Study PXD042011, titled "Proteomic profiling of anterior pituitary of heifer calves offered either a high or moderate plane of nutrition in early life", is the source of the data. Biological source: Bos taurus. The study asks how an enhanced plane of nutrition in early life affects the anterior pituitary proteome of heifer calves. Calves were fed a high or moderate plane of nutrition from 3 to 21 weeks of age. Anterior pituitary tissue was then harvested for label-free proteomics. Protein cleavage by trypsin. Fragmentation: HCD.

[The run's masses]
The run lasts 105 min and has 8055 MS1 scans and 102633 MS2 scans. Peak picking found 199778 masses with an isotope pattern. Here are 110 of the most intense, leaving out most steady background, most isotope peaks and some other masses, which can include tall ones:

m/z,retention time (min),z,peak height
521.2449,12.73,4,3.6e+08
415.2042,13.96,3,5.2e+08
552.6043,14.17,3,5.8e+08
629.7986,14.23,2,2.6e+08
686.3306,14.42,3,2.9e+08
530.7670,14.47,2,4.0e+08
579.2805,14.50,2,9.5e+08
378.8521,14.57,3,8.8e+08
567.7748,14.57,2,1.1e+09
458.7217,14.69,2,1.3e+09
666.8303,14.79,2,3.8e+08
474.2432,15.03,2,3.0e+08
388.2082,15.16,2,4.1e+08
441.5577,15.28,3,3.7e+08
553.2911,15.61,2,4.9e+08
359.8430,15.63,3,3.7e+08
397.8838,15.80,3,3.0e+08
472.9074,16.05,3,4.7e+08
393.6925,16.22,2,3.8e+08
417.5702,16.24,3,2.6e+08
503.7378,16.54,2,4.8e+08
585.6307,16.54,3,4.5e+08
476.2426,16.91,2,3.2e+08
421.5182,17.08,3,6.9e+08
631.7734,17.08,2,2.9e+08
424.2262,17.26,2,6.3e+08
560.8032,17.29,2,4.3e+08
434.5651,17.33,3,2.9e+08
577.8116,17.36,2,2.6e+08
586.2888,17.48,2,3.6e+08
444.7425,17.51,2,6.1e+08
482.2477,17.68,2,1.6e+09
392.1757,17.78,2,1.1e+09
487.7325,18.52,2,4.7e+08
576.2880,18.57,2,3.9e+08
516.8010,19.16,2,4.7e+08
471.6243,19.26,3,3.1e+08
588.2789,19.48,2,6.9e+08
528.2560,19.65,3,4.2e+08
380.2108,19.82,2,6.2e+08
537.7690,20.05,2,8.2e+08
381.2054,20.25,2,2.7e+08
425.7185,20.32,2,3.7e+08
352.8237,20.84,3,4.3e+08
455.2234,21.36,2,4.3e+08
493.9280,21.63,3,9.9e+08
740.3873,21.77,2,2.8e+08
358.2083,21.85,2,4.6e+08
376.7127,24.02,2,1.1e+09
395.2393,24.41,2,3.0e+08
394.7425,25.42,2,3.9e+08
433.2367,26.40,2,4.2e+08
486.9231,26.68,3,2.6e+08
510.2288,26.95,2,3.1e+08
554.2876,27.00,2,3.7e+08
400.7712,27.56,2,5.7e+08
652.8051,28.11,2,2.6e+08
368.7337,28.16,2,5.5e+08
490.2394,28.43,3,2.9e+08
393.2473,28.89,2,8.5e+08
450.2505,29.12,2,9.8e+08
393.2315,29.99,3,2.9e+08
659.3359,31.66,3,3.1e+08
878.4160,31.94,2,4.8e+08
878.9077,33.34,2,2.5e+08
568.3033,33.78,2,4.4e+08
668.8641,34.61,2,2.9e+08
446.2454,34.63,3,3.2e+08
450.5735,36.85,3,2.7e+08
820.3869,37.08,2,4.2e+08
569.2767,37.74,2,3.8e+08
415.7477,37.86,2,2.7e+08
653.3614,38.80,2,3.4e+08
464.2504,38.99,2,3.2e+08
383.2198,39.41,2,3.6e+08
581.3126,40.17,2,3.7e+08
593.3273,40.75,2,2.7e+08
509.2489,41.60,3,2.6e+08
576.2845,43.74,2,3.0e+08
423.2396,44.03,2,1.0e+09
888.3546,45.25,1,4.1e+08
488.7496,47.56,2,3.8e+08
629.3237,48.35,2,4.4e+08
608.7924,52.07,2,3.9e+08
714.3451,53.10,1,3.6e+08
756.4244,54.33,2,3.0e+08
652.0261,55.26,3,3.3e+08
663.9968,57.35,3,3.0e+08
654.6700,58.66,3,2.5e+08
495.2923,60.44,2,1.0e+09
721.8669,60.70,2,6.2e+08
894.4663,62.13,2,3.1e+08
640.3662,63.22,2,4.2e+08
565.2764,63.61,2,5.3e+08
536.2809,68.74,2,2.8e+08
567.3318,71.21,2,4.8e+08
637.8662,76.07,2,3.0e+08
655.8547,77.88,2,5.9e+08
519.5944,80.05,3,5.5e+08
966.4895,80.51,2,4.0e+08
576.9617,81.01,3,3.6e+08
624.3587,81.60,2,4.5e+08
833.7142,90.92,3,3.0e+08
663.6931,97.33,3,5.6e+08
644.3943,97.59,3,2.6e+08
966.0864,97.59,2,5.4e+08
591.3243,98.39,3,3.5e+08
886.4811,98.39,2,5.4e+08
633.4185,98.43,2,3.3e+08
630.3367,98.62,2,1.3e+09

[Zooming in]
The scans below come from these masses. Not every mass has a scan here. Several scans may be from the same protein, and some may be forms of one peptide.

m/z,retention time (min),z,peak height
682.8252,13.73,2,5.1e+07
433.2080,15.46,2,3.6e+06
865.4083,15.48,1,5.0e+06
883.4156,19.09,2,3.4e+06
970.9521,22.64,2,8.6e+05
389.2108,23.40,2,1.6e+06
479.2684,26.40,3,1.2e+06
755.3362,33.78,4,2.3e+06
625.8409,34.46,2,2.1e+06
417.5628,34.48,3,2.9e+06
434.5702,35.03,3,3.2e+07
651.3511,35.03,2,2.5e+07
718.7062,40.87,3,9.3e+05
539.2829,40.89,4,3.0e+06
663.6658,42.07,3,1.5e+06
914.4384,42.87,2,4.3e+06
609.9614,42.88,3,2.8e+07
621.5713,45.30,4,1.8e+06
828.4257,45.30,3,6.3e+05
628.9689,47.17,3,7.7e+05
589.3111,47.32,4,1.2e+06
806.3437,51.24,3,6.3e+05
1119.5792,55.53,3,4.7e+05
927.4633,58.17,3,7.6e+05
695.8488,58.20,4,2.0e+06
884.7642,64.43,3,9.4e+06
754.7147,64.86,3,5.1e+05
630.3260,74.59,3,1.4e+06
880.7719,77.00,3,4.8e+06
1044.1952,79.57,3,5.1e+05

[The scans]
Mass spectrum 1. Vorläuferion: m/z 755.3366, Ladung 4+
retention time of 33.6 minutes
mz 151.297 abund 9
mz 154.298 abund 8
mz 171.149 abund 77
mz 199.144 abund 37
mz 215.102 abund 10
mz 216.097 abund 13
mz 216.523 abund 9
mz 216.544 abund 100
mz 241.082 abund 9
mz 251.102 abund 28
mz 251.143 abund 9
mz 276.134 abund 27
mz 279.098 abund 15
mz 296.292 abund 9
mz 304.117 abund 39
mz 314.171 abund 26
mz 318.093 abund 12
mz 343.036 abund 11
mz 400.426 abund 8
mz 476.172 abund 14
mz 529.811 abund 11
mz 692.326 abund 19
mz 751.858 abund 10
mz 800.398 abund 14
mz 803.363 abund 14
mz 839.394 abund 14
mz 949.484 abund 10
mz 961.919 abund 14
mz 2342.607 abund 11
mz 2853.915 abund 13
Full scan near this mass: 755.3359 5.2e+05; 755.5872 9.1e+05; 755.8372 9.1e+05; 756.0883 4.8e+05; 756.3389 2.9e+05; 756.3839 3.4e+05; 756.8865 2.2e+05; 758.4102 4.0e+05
Suggested sequence: VVDYSQFQESDDADEDYGRDSGPPAKK
Assignment confidence: about even
Source protein: Nuclear ubiquitous casein and cyclin-dependent kinase substrate 1 (NUCKS1, Q29S11), if the peptide is right
Peak identities: 961.92 y18^2, 199.14 b2, 314.17 b3, 692.33 b6, 839.39 b7, 171.15 a2, 318.09 internal SDD

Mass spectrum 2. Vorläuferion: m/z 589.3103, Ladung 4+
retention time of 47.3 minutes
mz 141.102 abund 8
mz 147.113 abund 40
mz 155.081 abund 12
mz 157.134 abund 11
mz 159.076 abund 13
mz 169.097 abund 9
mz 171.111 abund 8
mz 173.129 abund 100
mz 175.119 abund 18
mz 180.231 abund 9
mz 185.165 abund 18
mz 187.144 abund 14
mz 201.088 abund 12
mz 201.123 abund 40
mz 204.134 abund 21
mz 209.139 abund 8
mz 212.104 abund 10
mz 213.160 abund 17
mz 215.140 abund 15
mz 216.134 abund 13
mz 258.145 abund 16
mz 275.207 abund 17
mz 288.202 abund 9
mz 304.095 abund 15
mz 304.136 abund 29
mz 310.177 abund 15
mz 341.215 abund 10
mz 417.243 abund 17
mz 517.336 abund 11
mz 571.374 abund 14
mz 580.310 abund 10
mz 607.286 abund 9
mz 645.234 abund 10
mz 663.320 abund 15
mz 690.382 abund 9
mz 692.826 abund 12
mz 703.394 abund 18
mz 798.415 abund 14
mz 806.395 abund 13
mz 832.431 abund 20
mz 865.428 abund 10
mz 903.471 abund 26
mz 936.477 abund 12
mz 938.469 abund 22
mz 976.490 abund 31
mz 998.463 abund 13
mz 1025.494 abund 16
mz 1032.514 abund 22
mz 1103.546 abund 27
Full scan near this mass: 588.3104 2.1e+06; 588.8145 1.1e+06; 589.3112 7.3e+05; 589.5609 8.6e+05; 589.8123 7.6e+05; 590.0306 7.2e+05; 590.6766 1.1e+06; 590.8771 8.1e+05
Suggested sequence: LSAERPLNEQIAEAEADEIKK
Assignment confidence: highly likely
Source protein: Secretogranin-3 (SCG3, A6QLI2)
Peak identities: 147.11 y1, 275.21 y2, 517.34 y4, 703.39 y6, 832.43 y7, 903.47 y8, 1032.51 y9, 1103.55 y10, 201.12 b2, 173.13 a2

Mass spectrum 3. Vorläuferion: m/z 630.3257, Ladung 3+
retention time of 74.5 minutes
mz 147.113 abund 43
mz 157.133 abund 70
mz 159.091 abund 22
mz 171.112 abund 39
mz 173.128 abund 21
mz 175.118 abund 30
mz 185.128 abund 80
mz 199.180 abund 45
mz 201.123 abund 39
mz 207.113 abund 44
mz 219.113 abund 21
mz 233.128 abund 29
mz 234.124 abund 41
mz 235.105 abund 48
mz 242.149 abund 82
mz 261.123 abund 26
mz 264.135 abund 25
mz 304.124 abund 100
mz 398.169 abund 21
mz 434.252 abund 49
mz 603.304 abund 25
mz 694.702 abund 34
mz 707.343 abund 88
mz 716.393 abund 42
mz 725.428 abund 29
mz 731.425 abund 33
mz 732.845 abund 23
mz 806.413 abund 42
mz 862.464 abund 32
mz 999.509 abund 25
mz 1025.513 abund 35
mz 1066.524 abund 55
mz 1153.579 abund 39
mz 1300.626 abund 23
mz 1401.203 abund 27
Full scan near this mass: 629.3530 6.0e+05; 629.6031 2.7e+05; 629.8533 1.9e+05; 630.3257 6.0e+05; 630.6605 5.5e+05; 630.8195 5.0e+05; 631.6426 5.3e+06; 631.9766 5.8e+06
Suggested sequence: ALIQYFSPYVSADMRK
Assignment confidence: almost certain
Source protein: COP9 signalosome complex subunit 1 (GPS1, A0AAA9S1F3)
Peak identities: 147.11 y1, 434.25 y3, 707.34 y6, 806.41 y7, 1066.52 y9, 1153.58 y10, 1300.63 y11, 185.13 b2, 157.13 a2, 398.17 internal YFS

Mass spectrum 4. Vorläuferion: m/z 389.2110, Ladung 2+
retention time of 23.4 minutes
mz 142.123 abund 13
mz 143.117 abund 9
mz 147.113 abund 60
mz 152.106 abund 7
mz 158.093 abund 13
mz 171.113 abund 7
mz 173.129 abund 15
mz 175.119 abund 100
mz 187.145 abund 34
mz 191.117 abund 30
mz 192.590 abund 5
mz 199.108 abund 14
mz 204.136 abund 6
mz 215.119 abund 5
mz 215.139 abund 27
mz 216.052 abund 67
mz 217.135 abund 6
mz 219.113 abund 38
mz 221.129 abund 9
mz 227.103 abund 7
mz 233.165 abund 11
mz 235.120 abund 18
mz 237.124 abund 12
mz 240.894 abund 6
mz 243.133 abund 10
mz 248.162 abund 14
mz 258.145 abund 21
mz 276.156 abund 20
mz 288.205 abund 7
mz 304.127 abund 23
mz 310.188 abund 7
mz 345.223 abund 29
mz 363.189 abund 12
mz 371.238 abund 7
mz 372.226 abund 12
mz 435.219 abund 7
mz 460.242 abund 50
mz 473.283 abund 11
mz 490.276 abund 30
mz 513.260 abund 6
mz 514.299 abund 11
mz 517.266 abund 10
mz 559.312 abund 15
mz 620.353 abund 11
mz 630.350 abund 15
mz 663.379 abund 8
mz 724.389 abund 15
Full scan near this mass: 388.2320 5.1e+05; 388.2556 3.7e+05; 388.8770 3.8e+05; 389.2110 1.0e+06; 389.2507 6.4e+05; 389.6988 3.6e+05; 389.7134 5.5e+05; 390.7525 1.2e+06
Suggested sequence: FAVPSEK
Assignment confidence: almost certain
Source protein: Secretogranin-3 (SCG3, A6QLI2)
Peak identities: 147.11 y1, 276.16 y2, 363.19 y3, 460.24 y4, 559.31 y5, 630.35 y6, 219.11 b2, 258.15 y2-H2O, 191.12 a2

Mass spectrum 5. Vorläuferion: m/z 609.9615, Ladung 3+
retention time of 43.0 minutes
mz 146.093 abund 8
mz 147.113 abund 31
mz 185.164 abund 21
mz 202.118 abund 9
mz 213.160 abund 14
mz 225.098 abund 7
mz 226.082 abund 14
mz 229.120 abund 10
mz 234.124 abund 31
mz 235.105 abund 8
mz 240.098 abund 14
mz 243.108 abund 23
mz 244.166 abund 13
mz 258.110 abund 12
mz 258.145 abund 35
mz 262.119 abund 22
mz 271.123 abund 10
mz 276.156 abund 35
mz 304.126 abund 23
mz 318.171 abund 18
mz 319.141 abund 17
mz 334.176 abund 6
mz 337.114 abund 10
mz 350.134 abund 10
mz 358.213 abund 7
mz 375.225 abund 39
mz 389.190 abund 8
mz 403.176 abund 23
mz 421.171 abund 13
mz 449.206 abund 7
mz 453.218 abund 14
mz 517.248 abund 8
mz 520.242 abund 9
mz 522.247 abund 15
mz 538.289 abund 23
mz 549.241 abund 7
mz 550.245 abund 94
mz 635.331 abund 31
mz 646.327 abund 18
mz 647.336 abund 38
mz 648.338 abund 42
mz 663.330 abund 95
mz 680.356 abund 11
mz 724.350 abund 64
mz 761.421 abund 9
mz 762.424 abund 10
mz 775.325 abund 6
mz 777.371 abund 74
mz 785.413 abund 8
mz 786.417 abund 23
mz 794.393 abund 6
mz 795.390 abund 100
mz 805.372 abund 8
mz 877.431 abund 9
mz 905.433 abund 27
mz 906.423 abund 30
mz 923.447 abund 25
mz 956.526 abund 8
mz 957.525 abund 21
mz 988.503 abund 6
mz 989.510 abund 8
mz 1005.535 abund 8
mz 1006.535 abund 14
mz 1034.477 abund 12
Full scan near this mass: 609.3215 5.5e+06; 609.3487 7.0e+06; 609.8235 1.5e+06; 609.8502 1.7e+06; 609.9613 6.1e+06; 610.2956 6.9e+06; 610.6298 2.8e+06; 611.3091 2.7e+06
Suggested sequence: MRDFINQQADAYVEK
Assignment confidence: almost certain
Source protein: Secretogranin-3 (SCG3, A6QLI2)
Peak identities: 147.11 y1, 276.16 y2, 375.23 y3, 538.29 y4, 724.35 y6, 795.39 y7, 923.45 y8, 403.18 b3, 550.25 b4, 663.33 b5, 777.37 b6, 389.19 b6^2, 905.43 b7, 453.22 b7^2, 517.25 b8^2, 258.15 y2-H2O, 906.42 y8-NH3, 1034.48 y9-NH3, 271.12 b2-NH3, 522.25 a4, 635.33 a5, 877.43 a7, 229.12 internal VE, 243.11 internal NQ, 258.11 internal ADA, 334.18 internal AYV, 350.13 internal DAY, 421.17 internal ADAY, 449.21 internal DAYV

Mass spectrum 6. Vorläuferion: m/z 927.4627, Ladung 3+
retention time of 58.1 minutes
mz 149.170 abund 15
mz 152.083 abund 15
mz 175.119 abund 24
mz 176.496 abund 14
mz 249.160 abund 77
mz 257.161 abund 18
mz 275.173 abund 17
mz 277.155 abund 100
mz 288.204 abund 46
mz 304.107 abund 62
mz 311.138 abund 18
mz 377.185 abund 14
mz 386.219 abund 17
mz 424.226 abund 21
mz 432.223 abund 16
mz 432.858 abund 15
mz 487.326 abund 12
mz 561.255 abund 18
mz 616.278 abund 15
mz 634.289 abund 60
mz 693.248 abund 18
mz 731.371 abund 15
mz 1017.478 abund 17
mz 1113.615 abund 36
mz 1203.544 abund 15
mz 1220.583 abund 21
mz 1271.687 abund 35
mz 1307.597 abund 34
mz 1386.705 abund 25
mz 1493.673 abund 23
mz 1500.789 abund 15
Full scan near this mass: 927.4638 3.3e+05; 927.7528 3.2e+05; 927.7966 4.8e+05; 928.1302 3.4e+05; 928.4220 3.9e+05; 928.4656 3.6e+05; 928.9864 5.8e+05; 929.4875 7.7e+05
Suggested sequence: KFQDDPDGLHQLDGTPLTAEDIVQK
Assignment confidence: highly likely
Source protein: Secretogranin-3 (SCG3, A6QLI2)
Peak identities: 275.17 y2, 487.33 y4, 1113.62 y10, 1271.69 y12, 1386.71 y13, 634.29 b5, 257.16 y2-H2O, 386.22 b3-H2O, 616.28 b5-H2O

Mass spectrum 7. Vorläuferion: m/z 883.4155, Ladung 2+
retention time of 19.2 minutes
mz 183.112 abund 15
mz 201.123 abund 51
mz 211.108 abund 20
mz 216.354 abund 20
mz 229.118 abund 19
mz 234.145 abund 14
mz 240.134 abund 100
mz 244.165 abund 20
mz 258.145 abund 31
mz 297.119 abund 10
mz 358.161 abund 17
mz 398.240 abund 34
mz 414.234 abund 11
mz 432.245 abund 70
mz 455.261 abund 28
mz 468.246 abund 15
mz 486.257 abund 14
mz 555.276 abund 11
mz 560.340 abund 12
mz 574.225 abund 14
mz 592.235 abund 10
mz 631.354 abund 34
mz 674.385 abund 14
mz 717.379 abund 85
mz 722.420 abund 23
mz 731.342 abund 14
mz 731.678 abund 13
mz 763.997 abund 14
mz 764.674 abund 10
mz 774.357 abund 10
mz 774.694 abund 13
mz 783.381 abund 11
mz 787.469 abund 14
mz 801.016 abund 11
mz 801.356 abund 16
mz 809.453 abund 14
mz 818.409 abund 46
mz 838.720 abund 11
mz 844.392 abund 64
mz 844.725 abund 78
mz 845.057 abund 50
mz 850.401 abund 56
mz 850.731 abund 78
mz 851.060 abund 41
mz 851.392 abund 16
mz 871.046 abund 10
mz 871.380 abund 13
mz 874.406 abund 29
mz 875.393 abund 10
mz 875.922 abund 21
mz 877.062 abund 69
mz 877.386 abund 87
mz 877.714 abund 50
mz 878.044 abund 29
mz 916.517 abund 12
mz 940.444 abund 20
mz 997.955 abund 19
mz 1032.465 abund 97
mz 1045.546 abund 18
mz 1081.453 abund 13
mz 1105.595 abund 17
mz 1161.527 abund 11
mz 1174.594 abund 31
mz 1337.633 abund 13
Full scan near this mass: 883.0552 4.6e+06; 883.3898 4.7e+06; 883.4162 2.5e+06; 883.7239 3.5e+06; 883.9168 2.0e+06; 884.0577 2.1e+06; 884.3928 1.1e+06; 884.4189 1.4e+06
Suggested sequence: EANNYEEELNKPTSK
Assignment confidence: almost certain
Source protein: Secretogranin-3 (SCG3, A6QLI2)
Peak identities: 234.15 y2, 432.25 y4, 560.34 y5, 674.39 y6, 787.47 y7, 916.52 y8, 1045.55 y9, 1174.59 y10, 783.38 y13^2, 592.24 b5, 414.23 y4-H2O, 297.12 b3-H2O, 574.23 b5-H2O, 801.36 b14-H2O^2, 874.41 p-H2O^2

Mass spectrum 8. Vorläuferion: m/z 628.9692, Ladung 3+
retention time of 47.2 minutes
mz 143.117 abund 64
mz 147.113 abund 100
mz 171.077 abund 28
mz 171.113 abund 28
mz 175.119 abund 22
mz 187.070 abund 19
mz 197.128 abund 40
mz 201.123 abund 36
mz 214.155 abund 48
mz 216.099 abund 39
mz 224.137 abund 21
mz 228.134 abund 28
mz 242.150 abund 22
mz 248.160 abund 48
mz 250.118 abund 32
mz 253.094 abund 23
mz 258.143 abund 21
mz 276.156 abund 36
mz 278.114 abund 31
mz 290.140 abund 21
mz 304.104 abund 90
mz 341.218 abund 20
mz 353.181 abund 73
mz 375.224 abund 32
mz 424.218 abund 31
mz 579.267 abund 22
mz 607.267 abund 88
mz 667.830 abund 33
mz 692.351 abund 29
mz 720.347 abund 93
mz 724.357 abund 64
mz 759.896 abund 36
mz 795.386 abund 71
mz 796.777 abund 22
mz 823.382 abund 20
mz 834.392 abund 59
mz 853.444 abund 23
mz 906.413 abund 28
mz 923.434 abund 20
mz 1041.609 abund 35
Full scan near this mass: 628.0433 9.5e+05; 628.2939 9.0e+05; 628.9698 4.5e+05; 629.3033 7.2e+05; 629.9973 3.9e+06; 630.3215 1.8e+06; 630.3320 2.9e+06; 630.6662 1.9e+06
Compared with scan 5, the neutral mass is about 57.02 Da heavier. Shared peaks include that scan's y1, y2, y3, y6, y7 and y8. Moved by the same mass: scan 5's b4 to 607.27, b5 to 720.35, b6 to 834.39.
Suggested sequence: (cam)-MRDFINQQADAYVEK
Assignment confidence: more likely than not
Source protein: Secretogranin-3 (SCG3, A6QLI2), if the peptide is right
Peak identities: 147.11 y1, 276.16 y2, 375.22 y3, 724.36 y6, 795.39 y7, 923.43 y8, 607.27 b4, 720.35 b5, 834.39 b6, 258.14 y2-H2O, 906.41 y8-NH3, 579.27 a4, 692.35 a5

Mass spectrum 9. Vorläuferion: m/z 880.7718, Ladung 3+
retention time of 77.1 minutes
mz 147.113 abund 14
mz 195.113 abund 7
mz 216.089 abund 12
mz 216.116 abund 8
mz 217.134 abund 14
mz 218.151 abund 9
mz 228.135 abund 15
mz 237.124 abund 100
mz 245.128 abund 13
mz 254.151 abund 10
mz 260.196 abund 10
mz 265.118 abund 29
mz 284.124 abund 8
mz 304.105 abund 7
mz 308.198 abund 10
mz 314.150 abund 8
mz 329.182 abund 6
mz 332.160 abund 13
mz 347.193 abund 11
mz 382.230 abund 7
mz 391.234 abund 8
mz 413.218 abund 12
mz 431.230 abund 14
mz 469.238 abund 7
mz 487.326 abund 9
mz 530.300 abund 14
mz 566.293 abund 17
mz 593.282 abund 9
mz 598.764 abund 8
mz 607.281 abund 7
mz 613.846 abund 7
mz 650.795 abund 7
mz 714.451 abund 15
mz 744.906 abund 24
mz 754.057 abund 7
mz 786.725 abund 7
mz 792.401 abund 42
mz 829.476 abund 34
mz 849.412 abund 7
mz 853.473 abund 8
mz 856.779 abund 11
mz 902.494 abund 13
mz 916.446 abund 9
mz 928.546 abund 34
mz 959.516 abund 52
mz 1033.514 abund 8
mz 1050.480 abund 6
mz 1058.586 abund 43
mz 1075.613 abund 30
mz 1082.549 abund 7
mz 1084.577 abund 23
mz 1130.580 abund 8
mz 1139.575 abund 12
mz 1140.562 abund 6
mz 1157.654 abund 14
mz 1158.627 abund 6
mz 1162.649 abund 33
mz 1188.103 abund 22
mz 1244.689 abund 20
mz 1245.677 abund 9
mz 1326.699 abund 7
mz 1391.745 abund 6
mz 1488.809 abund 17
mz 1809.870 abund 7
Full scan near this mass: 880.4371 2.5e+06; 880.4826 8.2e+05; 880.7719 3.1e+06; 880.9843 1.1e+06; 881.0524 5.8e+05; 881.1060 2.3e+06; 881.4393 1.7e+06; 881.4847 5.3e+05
Suggested sequence: TYPPENKPGESNYSFVDNLNLLK picked at isotope +1
Assignment confidence: almost certain
Source protein: Secretogranin-3 (SCG3, A6QLI2)
Peak identities: 147.11 y1, 260.20 y2, 487.33 y4, 714.45 y6, 829.48 y7, 928.55 y8, 1075.61 y9, 1162.65 y10, 1139.58 y20^2, 1188.10 y21^2, 792.40 y21^3, 265.12 b2, 1058.59 y9-NH3, 1130.58 y20-H2O^2, 237.12 a2, 195.11 internal PP, 228.14 internal NL, 284.12 internal PGE, 469.24 internal PENK, 566.29 internal PPENK

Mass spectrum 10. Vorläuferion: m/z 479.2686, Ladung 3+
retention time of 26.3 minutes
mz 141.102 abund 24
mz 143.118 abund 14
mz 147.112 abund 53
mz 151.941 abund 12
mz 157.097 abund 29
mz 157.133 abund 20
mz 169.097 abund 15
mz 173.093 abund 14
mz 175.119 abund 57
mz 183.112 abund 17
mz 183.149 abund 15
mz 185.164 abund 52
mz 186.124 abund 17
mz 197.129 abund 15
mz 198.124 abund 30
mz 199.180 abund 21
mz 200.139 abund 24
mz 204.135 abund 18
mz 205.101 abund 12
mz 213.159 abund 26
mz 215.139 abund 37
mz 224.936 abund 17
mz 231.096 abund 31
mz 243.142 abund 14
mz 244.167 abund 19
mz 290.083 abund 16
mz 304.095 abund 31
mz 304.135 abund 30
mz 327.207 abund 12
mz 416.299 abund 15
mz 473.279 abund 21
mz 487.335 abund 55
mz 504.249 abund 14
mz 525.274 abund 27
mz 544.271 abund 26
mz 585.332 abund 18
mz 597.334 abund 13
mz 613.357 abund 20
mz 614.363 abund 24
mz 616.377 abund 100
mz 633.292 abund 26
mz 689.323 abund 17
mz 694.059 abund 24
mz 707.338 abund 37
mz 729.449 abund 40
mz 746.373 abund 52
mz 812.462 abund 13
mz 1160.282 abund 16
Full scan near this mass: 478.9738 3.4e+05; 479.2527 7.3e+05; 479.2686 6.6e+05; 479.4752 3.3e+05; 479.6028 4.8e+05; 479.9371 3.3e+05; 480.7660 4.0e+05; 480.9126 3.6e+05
Suggested sequence: (cam)-GKTEAYLEAIRK
Assignment confidence: less likely
Next best: GK(cam)TEAYLEAIRK (less likely); GKTE(cam)AYLEAIRK (less likely)
The peaks do not settle the modification site.
Source protein: Secretogranin-3 (SCG3, A6QLI2), if the peptide is right
Peak identities (first sequence): 147.11 y1, 416.30 y3, 487.34 y4, 244.17 y4^2, 616.38 y5, 729.45 y6, 597.33 y10^2, 243.14 b2, 544.27 b5, 707.34 b6, 200.14 y3-NH3^2, 473.28 y8-H2O^2, 689.32 b6-H2O

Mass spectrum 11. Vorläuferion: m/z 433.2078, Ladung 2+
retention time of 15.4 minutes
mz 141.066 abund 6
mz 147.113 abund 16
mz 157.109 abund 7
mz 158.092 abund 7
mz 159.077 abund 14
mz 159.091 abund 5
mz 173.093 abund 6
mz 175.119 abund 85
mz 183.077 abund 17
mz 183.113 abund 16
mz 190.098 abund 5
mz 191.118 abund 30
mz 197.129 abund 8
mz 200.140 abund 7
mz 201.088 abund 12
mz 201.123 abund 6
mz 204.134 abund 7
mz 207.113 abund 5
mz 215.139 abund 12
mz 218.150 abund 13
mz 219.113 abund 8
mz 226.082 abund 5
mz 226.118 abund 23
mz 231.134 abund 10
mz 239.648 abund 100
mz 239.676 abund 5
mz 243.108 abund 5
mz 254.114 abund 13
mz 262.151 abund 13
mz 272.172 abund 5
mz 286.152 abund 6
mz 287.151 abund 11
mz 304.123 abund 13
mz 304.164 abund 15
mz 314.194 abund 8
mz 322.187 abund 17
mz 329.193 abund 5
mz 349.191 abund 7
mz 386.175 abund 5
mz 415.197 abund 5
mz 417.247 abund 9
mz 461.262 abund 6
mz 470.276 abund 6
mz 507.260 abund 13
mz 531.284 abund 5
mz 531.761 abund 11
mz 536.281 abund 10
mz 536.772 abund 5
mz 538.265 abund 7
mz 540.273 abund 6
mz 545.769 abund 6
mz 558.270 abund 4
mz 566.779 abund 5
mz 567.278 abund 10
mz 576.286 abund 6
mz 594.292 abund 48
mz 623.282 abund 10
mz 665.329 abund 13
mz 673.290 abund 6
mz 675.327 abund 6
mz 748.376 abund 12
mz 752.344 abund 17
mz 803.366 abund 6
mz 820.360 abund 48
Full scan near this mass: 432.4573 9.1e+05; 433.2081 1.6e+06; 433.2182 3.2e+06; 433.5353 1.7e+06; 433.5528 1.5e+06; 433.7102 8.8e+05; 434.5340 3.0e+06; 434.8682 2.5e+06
Suggested sequence: (ac)-ASASGTMAK
Assignment confidence: almost certain
Source protein: Vesicle-associated membrane protein-associated protein A (VAPA, Q0VCY1)
Peak identities: 147.11 y1, 218.15 y2, 349.19 y3, 507.26 y5, 594.29 y6, 665.33 y7, 201.09 b2, 200.14 y2-H2O, 201.12 y2-NH3, 576.29 y6-H2O, 183.08 b2-H2O, 254.11 b3-H2O, 173.09 a2

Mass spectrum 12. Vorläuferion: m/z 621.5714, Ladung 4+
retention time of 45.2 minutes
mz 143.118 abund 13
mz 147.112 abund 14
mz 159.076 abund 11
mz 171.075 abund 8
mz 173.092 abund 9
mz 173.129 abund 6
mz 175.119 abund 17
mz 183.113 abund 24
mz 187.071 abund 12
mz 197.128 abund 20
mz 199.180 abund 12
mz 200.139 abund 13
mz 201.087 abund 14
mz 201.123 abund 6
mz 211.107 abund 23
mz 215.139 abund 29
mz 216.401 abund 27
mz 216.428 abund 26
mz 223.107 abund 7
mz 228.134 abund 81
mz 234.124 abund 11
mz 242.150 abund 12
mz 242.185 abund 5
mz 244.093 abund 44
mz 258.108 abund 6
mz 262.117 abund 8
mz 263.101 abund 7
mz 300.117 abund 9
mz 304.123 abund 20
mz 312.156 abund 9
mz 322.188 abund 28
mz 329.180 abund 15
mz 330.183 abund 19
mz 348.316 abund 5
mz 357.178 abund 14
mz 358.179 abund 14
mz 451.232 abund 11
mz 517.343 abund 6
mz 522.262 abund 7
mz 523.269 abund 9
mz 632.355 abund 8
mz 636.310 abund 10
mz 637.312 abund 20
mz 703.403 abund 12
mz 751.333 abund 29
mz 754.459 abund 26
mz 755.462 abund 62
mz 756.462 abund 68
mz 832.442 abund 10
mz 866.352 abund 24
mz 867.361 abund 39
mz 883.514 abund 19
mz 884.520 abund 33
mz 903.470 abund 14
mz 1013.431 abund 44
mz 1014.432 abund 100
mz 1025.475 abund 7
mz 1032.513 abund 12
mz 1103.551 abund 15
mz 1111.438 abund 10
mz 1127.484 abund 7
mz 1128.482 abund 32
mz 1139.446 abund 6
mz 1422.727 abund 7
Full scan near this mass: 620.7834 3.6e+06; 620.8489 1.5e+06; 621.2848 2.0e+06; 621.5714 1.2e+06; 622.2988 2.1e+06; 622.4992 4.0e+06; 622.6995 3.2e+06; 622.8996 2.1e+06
Against scan 2, this peptide measures about 129.04 Da heavier. Shared peaks include that scan's y1, y4, y6, y7, y8, y9 and y10.
Suggested sequence: ELSAERPLNEQIAEAEADEIKK
Assignment confidence: highly likely
Source protein: Secretogranin-3 (SCG3, A6QLI2)
Peak identities: 147.11 y1, 517.34 y4, 632.36 y5, 703.40 y6, 832.44 y7, 903.47 y8, 1032.51 y9, 1103.55 y10, 312.16 b3-H2O, 215.14 a2

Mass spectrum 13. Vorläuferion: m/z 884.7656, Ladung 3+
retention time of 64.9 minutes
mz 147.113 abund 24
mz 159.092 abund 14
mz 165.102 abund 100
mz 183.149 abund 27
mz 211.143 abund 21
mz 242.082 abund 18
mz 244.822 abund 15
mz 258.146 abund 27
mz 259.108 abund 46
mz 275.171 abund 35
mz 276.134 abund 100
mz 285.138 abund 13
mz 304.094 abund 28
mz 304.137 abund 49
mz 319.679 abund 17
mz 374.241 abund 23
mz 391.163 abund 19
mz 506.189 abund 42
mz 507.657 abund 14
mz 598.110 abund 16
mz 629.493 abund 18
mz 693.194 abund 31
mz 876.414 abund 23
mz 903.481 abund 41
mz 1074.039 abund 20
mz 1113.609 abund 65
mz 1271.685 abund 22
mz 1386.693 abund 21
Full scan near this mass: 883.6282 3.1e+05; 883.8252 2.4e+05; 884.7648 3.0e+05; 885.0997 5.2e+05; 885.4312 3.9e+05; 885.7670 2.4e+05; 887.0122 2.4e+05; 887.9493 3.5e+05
Relative to scan 6, this peptide measures about 128.09 Da lighter. The peaks in common include scan 6's y2, y10, y12 and y13. Moved by the same mass: that scan's b5 to 506.19 (b4 here).
Suggested sequence: FQDDPDGLHQLDGTPLTAEDIVQK
Assignment confidence: highly likely
Source protein: Secretogranin-3 (SCG3, A6QLI2)
Peak identities: 147.11 y1, 275.17 y2, 374.24 y3, 903.48 y8, 1113.61 y10, 1271.69 y12, 1386.69 y13, 1074.04 y20^2, 276.13 b2, 391.16 b3, 506.19 b4, 258.15 y2-NH3, 259.11 b2-NH3, 183.15 internal PL-CO, 211.14 internal PL

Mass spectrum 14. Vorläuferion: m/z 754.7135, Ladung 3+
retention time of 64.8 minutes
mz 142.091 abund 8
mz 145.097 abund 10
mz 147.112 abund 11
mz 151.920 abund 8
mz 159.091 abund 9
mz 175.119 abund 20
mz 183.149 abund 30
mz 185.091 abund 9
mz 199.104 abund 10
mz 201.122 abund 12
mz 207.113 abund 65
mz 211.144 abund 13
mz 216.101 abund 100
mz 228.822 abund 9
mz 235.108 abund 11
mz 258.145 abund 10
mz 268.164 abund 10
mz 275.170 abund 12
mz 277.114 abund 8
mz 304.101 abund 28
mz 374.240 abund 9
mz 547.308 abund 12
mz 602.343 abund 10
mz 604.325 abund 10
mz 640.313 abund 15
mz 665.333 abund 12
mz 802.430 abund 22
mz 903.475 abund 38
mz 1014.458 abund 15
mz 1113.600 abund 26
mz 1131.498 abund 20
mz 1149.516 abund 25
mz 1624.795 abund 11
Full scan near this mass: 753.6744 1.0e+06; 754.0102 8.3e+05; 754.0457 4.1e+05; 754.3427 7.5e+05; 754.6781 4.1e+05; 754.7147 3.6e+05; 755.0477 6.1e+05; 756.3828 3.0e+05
Relative to scan 13, the neutral mass is about 390.16 Da lighter. Recurring here: that scan's y1, y2, y3, y8 and y10.
Suggested sequence: DPDGLHQLDGTPLTAEDIVQK
Assignment confidence: highly likely
Source protein: Secretogranin-3 (SCG3, A6QLI2)
Peak identities: 147.11 y1, 275.17 y2, 374.24 y3, 602.34 y5, 802.43 y7, 903.48 y8, 1113.60 y10, 1149.52 b11, 258.15 y2-NH3, 1131.50 b11-H2O, 185.09 a2

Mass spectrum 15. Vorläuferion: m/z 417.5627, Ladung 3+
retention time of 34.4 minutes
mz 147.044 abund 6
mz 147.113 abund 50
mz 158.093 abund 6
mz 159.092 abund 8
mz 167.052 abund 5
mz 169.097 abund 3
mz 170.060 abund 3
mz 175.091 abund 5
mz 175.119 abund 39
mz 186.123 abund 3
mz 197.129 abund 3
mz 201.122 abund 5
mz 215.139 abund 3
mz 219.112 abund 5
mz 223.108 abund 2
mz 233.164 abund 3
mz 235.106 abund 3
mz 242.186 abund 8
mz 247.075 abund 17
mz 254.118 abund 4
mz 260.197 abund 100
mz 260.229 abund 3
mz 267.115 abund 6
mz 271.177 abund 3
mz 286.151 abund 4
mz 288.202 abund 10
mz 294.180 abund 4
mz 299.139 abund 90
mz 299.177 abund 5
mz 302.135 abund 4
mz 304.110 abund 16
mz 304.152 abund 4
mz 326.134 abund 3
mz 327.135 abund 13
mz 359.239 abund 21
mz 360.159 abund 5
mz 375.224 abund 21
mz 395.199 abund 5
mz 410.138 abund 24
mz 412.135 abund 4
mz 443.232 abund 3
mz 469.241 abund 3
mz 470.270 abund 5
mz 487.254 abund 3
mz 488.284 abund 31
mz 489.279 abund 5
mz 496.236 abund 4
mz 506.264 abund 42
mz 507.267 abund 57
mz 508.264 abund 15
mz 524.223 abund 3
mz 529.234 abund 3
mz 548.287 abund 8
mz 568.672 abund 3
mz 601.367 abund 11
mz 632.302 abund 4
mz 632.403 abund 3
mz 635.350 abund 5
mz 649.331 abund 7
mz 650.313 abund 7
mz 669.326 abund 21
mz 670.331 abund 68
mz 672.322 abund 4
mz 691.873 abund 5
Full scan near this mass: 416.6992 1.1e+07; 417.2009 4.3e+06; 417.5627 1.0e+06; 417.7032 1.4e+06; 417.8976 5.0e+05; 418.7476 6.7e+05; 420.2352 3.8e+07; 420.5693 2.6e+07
Suggested sequence: GKTEAYLEAIR
Assignment confidence: almost certain
Source protein: Secretogranin-3 (SCG3, A6QLI2)
Peak identities: 175.12 y1, 288.20 y2, 359.24 y3, 488.28 y4, 601.37 y5, 186.12 b2, 487.25 b5, 650.31 b6, 158.09 y1-NH3, 271.18 y2-NH3, 470.27 y4-H2O, 169.10 b2-NH3, 469.24 b5-H2O, 632.30 b6-H2O

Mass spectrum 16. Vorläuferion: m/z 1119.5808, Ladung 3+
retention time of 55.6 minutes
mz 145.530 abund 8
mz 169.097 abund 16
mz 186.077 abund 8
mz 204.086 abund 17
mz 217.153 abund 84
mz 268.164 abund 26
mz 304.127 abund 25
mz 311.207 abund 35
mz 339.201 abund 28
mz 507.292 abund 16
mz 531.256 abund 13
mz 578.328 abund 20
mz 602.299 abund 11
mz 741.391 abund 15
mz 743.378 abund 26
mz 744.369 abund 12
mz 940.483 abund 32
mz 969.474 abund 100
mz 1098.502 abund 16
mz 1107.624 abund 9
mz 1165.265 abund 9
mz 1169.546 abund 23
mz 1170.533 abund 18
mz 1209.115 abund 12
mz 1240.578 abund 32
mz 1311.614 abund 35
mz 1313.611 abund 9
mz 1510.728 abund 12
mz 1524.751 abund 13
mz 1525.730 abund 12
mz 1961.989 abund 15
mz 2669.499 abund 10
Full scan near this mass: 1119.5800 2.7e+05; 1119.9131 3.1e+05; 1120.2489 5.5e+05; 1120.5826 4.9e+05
Suggested sequence: LGPAPAAYQAPETKPGVLAGGVAAAEPEPQSQAGR
Assignment confidence: highly likely
Source protein: Telomeric repeat-binding factor 2-interacting protein 1 (TERF2IP, Q0VCT3)
Peak identities: 743.38 y7, 969.47 y9, 1098.50 y10, 1169.55 y11, 1240.58 y12, 1311.61 y13, 1524.75 y16, 1961.99 y21, 1209.12 y25^2, 268.16 b3, 339.20 b4, 507.29 b6, 578.33 b7, 741.39 b8, 940.48 b10, 311.21 a4, 169.10 internal PA, 531.26 internal PAAYQ

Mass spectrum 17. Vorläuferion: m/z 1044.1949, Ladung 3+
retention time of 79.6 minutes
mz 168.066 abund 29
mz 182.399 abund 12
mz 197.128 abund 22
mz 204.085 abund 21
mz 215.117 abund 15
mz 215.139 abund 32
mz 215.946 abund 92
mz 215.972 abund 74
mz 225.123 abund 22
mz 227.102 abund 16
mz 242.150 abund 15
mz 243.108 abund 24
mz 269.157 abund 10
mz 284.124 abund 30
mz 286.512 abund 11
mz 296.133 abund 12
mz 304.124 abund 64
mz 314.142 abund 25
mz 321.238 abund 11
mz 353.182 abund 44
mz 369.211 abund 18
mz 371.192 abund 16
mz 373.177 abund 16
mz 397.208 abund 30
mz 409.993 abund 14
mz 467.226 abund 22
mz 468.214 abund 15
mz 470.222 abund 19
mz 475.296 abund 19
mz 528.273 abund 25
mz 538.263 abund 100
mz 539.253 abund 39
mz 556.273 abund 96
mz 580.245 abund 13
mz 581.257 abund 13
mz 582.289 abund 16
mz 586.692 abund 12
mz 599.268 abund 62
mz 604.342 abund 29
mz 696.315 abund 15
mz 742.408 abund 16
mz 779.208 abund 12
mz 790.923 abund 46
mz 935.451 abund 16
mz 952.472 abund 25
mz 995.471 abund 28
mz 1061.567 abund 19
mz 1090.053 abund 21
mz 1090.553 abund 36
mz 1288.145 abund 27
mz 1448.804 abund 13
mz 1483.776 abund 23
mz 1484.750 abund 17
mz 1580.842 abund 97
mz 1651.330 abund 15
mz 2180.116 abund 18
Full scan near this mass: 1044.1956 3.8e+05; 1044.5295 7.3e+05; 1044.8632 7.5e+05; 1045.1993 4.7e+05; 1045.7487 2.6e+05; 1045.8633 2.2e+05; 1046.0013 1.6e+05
Suggested sequence: ELQNAPDAIPESGVEPPPLDTAWVEATRK
Assignment confidence: highly likely
Source protein: COP9 signalosome complex subunit 1 (GPS1, A0AAA9S1F3)
Peak identities: 475.30 y4, 604.34 y5, 1061.57 y9, 1483.78 y13, 742.41 y13^2, 1580.84 y14, 790.92 y14^2, 1090.05 y20^2, 1288.15 y24^2, 371.19 b3, 556.27 b5, 952.47 b9, 225.12 b2-H2O, 353.18 b3-H2O, 467.23 b4-H2O, 468.21 b4-NH3, 538.26 b5-H2O, 539.25 b5-NH3, 935.45 b9-NH3, 215.14 a2, 227.10 internal PE, 242.15 internal LQ, 243.11 internal QN, 284.12 internal APD, 397.21 internal PDAI, 470.22 internal PESGV, 599.27 internal PESGVE, 1090.55 y20^2 iso1

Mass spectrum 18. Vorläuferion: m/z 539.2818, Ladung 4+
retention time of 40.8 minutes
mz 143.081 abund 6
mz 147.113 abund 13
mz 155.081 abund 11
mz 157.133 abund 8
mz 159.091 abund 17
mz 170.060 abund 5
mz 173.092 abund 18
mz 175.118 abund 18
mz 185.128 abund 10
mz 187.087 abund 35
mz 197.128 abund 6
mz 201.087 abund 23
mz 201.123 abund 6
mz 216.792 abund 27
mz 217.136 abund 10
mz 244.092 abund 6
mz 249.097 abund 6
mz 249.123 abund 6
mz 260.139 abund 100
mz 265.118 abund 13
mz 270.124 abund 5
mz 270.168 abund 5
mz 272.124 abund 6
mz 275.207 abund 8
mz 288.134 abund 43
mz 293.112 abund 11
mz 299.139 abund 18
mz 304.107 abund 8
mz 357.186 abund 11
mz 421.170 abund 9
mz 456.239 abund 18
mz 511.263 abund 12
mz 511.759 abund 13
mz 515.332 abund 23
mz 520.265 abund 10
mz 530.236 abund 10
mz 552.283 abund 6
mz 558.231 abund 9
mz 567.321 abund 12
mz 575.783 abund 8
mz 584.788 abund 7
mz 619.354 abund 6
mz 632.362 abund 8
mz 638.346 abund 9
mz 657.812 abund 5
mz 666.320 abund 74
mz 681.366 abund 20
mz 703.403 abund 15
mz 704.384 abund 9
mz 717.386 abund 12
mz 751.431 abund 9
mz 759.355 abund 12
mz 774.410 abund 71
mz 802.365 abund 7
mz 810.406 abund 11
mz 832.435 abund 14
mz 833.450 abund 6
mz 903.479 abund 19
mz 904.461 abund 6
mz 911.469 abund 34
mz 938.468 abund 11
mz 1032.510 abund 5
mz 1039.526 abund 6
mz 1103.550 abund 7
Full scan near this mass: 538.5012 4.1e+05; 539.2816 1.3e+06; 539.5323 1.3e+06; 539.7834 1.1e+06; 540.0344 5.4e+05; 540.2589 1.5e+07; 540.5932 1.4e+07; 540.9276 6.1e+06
Against scan 2, this peptide measures about 200.11 Da lighter. Recurring here: scan 2's y1, y2, y6, y7, y8, y9 and y10.
Suggested sequence: AERPLNEQIAEAEADEIKK
Assignment confidence: almost certain
Source protein: Secretogranin-3 (SCG3, A6QLI2)
Peak identities: 147.11 y1, 275.21 y2, 632.36 y5, 703.40 y6, 832.44 y7, 903.48 y8, 1032.51 y9, 1103.55 y10, 552.28 y10^2, 201.09 b2, 357.19 b3, 567.32 b5, 681.37 b6, 810.41 b7, 938.47 b8, 173.09 a2, 272.12 internal AEA

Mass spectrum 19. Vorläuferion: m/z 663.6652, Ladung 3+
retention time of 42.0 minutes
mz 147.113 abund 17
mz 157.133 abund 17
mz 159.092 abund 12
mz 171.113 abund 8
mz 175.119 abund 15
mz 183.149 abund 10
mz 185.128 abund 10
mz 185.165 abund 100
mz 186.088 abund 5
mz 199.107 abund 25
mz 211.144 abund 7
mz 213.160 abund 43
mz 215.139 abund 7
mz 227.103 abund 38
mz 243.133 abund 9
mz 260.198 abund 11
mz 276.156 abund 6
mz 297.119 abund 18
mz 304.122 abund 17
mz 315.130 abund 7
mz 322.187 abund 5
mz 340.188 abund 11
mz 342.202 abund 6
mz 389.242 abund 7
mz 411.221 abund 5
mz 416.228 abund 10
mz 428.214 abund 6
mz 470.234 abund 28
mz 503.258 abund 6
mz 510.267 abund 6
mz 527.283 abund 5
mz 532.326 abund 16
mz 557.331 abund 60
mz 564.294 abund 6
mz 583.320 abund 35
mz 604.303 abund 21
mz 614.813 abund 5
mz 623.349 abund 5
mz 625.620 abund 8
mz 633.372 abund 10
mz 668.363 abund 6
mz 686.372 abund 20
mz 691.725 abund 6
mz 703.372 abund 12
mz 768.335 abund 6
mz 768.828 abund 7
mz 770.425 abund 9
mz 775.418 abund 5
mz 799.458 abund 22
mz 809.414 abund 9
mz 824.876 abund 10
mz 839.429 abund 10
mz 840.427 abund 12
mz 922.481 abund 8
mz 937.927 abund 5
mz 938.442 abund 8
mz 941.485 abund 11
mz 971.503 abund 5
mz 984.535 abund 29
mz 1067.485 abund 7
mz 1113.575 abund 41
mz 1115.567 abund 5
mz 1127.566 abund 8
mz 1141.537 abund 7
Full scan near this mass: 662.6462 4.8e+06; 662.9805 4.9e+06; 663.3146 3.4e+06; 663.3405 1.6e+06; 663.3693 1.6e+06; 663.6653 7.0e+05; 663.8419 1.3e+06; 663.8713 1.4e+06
Suggested sequence: RTPDLPEEEFEKEEIK
Assignment confidence: highly likely
Source protein: Telomeric repeat-binding factor 2-interacting protein 1 (TERF2IP, Q0VCT3)
Peak identities: 147.11 y1, 260.20 y2, 389.24 y3, 775.42 y6, 922.48 y7, 470.23 b4, 583.32 b5, 809.41 b7, 938.44 b8, 1067.49 b9
Probably co-isolated: IPEIDSSDMSAHVTSPSGR, charge 3, m/z 662.65; its peaks: 175.12 y1, 211.14 b2, 340.19 b3, 416.23 y4, 503.26 y5, 604.30 y6, 703.37 y7, 840.43 y8

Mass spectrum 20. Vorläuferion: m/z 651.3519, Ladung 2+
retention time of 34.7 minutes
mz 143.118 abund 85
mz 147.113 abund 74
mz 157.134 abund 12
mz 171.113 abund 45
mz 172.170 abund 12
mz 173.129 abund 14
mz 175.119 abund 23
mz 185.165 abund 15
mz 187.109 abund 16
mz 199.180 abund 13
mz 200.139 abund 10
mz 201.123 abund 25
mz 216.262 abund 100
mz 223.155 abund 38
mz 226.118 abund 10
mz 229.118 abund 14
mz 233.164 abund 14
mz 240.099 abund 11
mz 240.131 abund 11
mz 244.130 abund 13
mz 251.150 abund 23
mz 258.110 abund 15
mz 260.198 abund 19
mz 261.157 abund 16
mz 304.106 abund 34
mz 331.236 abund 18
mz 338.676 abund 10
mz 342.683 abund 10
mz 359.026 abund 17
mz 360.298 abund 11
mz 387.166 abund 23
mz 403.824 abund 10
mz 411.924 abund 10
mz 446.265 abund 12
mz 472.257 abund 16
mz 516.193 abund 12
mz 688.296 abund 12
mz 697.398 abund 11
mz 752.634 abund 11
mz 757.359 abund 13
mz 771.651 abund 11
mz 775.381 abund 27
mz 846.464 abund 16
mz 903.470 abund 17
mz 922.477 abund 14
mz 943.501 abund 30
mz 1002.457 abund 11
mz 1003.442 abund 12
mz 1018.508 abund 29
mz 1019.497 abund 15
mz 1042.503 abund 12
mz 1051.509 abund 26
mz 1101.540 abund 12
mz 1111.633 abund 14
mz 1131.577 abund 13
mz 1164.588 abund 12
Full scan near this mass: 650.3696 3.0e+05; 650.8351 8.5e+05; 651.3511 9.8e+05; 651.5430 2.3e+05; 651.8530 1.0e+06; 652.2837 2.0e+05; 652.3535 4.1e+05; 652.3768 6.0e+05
Suggested sequence: GILDKEEADAIK
Assignment confidence: almost certain
Source protein: Secretogranin-3 (SCG3, A6QLI2)
Peak identities: 147.11 y1, 260.20 y2, 331.24 y3, 446.27 y4, 775.38 y7, 903.47 y8, 1018.51 y9, 1131.58 y10, 171.11 b2, 1042.50 b10, 757.36 y7-H2O, 143.12 a2, 258.11 internal ADA

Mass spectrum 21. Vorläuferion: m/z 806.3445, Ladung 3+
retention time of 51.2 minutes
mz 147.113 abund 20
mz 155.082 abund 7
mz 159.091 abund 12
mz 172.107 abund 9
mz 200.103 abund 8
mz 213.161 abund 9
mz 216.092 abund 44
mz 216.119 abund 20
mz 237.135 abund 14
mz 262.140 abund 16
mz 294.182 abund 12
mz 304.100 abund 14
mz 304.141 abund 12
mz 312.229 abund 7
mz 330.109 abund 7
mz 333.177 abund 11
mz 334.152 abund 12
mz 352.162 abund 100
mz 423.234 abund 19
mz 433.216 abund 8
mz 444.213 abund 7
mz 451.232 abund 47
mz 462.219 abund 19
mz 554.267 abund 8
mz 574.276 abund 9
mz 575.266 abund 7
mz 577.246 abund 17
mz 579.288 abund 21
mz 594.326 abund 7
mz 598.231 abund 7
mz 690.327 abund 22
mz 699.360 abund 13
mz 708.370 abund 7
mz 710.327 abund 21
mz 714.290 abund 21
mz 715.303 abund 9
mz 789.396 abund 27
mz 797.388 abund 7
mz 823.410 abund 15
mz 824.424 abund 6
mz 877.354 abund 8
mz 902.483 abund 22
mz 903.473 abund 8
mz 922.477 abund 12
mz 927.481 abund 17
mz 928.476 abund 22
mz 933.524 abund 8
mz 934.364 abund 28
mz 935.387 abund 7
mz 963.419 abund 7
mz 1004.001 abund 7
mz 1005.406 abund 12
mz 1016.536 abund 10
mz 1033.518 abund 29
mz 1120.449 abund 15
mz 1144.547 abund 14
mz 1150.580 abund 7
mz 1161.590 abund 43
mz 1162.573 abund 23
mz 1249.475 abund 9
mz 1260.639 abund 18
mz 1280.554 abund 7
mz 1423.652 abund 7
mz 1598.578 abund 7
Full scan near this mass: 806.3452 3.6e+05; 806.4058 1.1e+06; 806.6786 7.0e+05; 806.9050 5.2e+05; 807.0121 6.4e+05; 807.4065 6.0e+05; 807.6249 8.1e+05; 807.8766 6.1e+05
Suggested sequence: QAASPHWTTSTEDAGYC(cam)MEFK
Assignment confidence: almost certain
Source protein: Somatomedin-B and thrombospondin type-1 domain-containing protein (SBSPON, Q32L50)
Peak identities: 147.11 y1, 294.18 y2, 554.27 y4, 714.29 y5, 877.35 y6, 934.36 y7, 1005.41 y8, 1120.45 y9, 1249.48 y10, 200.10 b2, 574.28 b6-H2O, 575.27 b6-NH3, 963.42 b9-NH3, 1280.55 b12-NH3, 172.11 a2, 159.09 W immonium
Probably co-isolated: VDHVQMIVLDEADK, charge 2, m/z 806.41; its peaks: 262.14 y2, 333.18 y3, 352.16 b3, 451.23 b4, 462.22 y4, 577.25 y5, 579.29 b5, 690.33 y6, 710.33 b6, 789.40 y7, 823.41 b7, 902.48 y8, 922.48 b8, 1033.52 y9, 1260.64 y11

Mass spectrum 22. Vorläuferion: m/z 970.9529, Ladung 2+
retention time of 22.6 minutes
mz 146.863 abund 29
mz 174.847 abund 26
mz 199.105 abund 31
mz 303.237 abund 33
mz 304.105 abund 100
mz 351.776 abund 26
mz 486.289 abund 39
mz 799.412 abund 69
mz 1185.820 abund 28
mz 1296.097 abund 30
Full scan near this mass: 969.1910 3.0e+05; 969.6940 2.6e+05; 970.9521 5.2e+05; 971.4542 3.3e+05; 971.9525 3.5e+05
Suggested sequence: TPSPKEEDEEPESPLEK
Assignment confidence: about even
Source protein: Nuclear ubiquitous casein and cyclin-dependent kinase substrate 1 (NUCKS1, Q29S11), if the peptide is right
Peak identities: 486.29 y4, 799.41 y7, 199.11 b2

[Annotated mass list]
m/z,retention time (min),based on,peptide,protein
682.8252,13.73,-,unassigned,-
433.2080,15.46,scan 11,(ac)-ASASGTMAK,VAPA
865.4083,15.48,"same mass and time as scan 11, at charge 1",(ac)-ASASGTMAK,VAPA
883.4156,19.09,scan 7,EANNYEEELNKPTSK,SCG3
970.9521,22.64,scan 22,TPSPKEEDEEPESPLEK (uncertain),"NUCKS1, if the peptide is right"
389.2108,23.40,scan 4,FAVPSEK,SCG3
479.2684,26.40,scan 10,(cam)-GKTEAYLEAIRK (only a guess),"SCG3, if the peptide is right"
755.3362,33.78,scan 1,VVDYSQFQESDDADEDYGRDSGPPAKK (uncertain),"NUCKS1, if the peptide is right"
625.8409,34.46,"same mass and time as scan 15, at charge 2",GKTEAYLEAIR,SCG3
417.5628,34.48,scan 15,GKTEAYLEAIR,SCG3
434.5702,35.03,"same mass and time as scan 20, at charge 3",GILDKEEADAIK,SCG3
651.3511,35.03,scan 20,GILDKEEADAIK,SCG3
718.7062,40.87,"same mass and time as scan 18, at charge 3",AERPLNEQIAEAEADEIKK,SCG3
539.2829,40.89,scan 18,AERPLNEQIAEAEADEIKK,SCG3
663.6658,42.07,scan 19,RTPDLPEEEFEKEEIK,TERF2IP
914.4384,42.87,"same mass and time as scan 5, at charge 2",MRDFINQQADAYVEK,SCG3
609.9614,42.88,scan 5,MRDFINQQADAYVEK,SCG3
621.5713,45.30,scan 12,ELSAERPLNEQIAEAEADEIKK,SCG3
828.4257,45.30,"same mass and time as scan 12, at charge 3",ELSAERPLNEQIAEAEADEIKK,SCG3
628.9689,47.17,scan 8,(cam)-MRDFINQQADAYVEK (uncertain),"SCG3, if the peptide is right"
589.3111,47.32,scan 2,LSAERPLNEQIAEAEADEIKK,SCG3
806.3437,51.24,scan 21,QAASPHWTTSTEDAGYC(cam)MEFK,SBSPON
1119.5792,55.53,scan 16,LGPAPAAYQAPETKPGVLAGGVAAAEPEPQSQAGR,TERF2IP
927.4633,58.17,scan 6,KFQDDPDGLHQLDGTPLTAEDIVQK,SCG3
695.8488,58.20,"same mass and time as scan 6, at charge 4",KFQDDPDGLHQLDGTPLTAEDIVQK,SCG3
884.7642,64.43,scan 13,FQDDPDGLHQLDGTPLTAEDIVQK,SCG3
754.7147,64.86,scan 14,DPDGLHQLDGTPLTAEDIVQK,SCG3
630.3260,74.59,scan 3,ALIQYFSPYVSADMRK,GPS1
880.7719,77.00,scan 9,TYPPENKPGESNYSFVDNLNLLK picked at isotope +1,SCG3
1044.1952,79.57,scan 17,ELQNAPDAIPESGVEPPPLDTAWVEATRK,GPS1

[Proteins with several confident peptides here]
- Scans 2, 4, 5, 6, 7, 9, 12, 13, 14, 15, 18 and 20: 12 peptides of Secretogranin-3 (SCG3, A6QLI2). These scans cover residues 38-82, 133-157, 207-221, 358-364, 406-416 and 439-465 of its 471 residues. Scans 8 and 10 may belong here too.
- Scans 3 and 17: 2 peptides of COP9 signalosome complex subunit 1 (GPS1, A0AAA9S1F3). These scans cover residues 327-355 and 592-607 of its 710 residues.
- Scans 16 and 19: 2 peptides of Telomeric repeat-binding factor 2-interacting protein 1 (TERF2IP, Q0VCT3). These scans cover residues 101-135 and 231-246 of its 399 residues.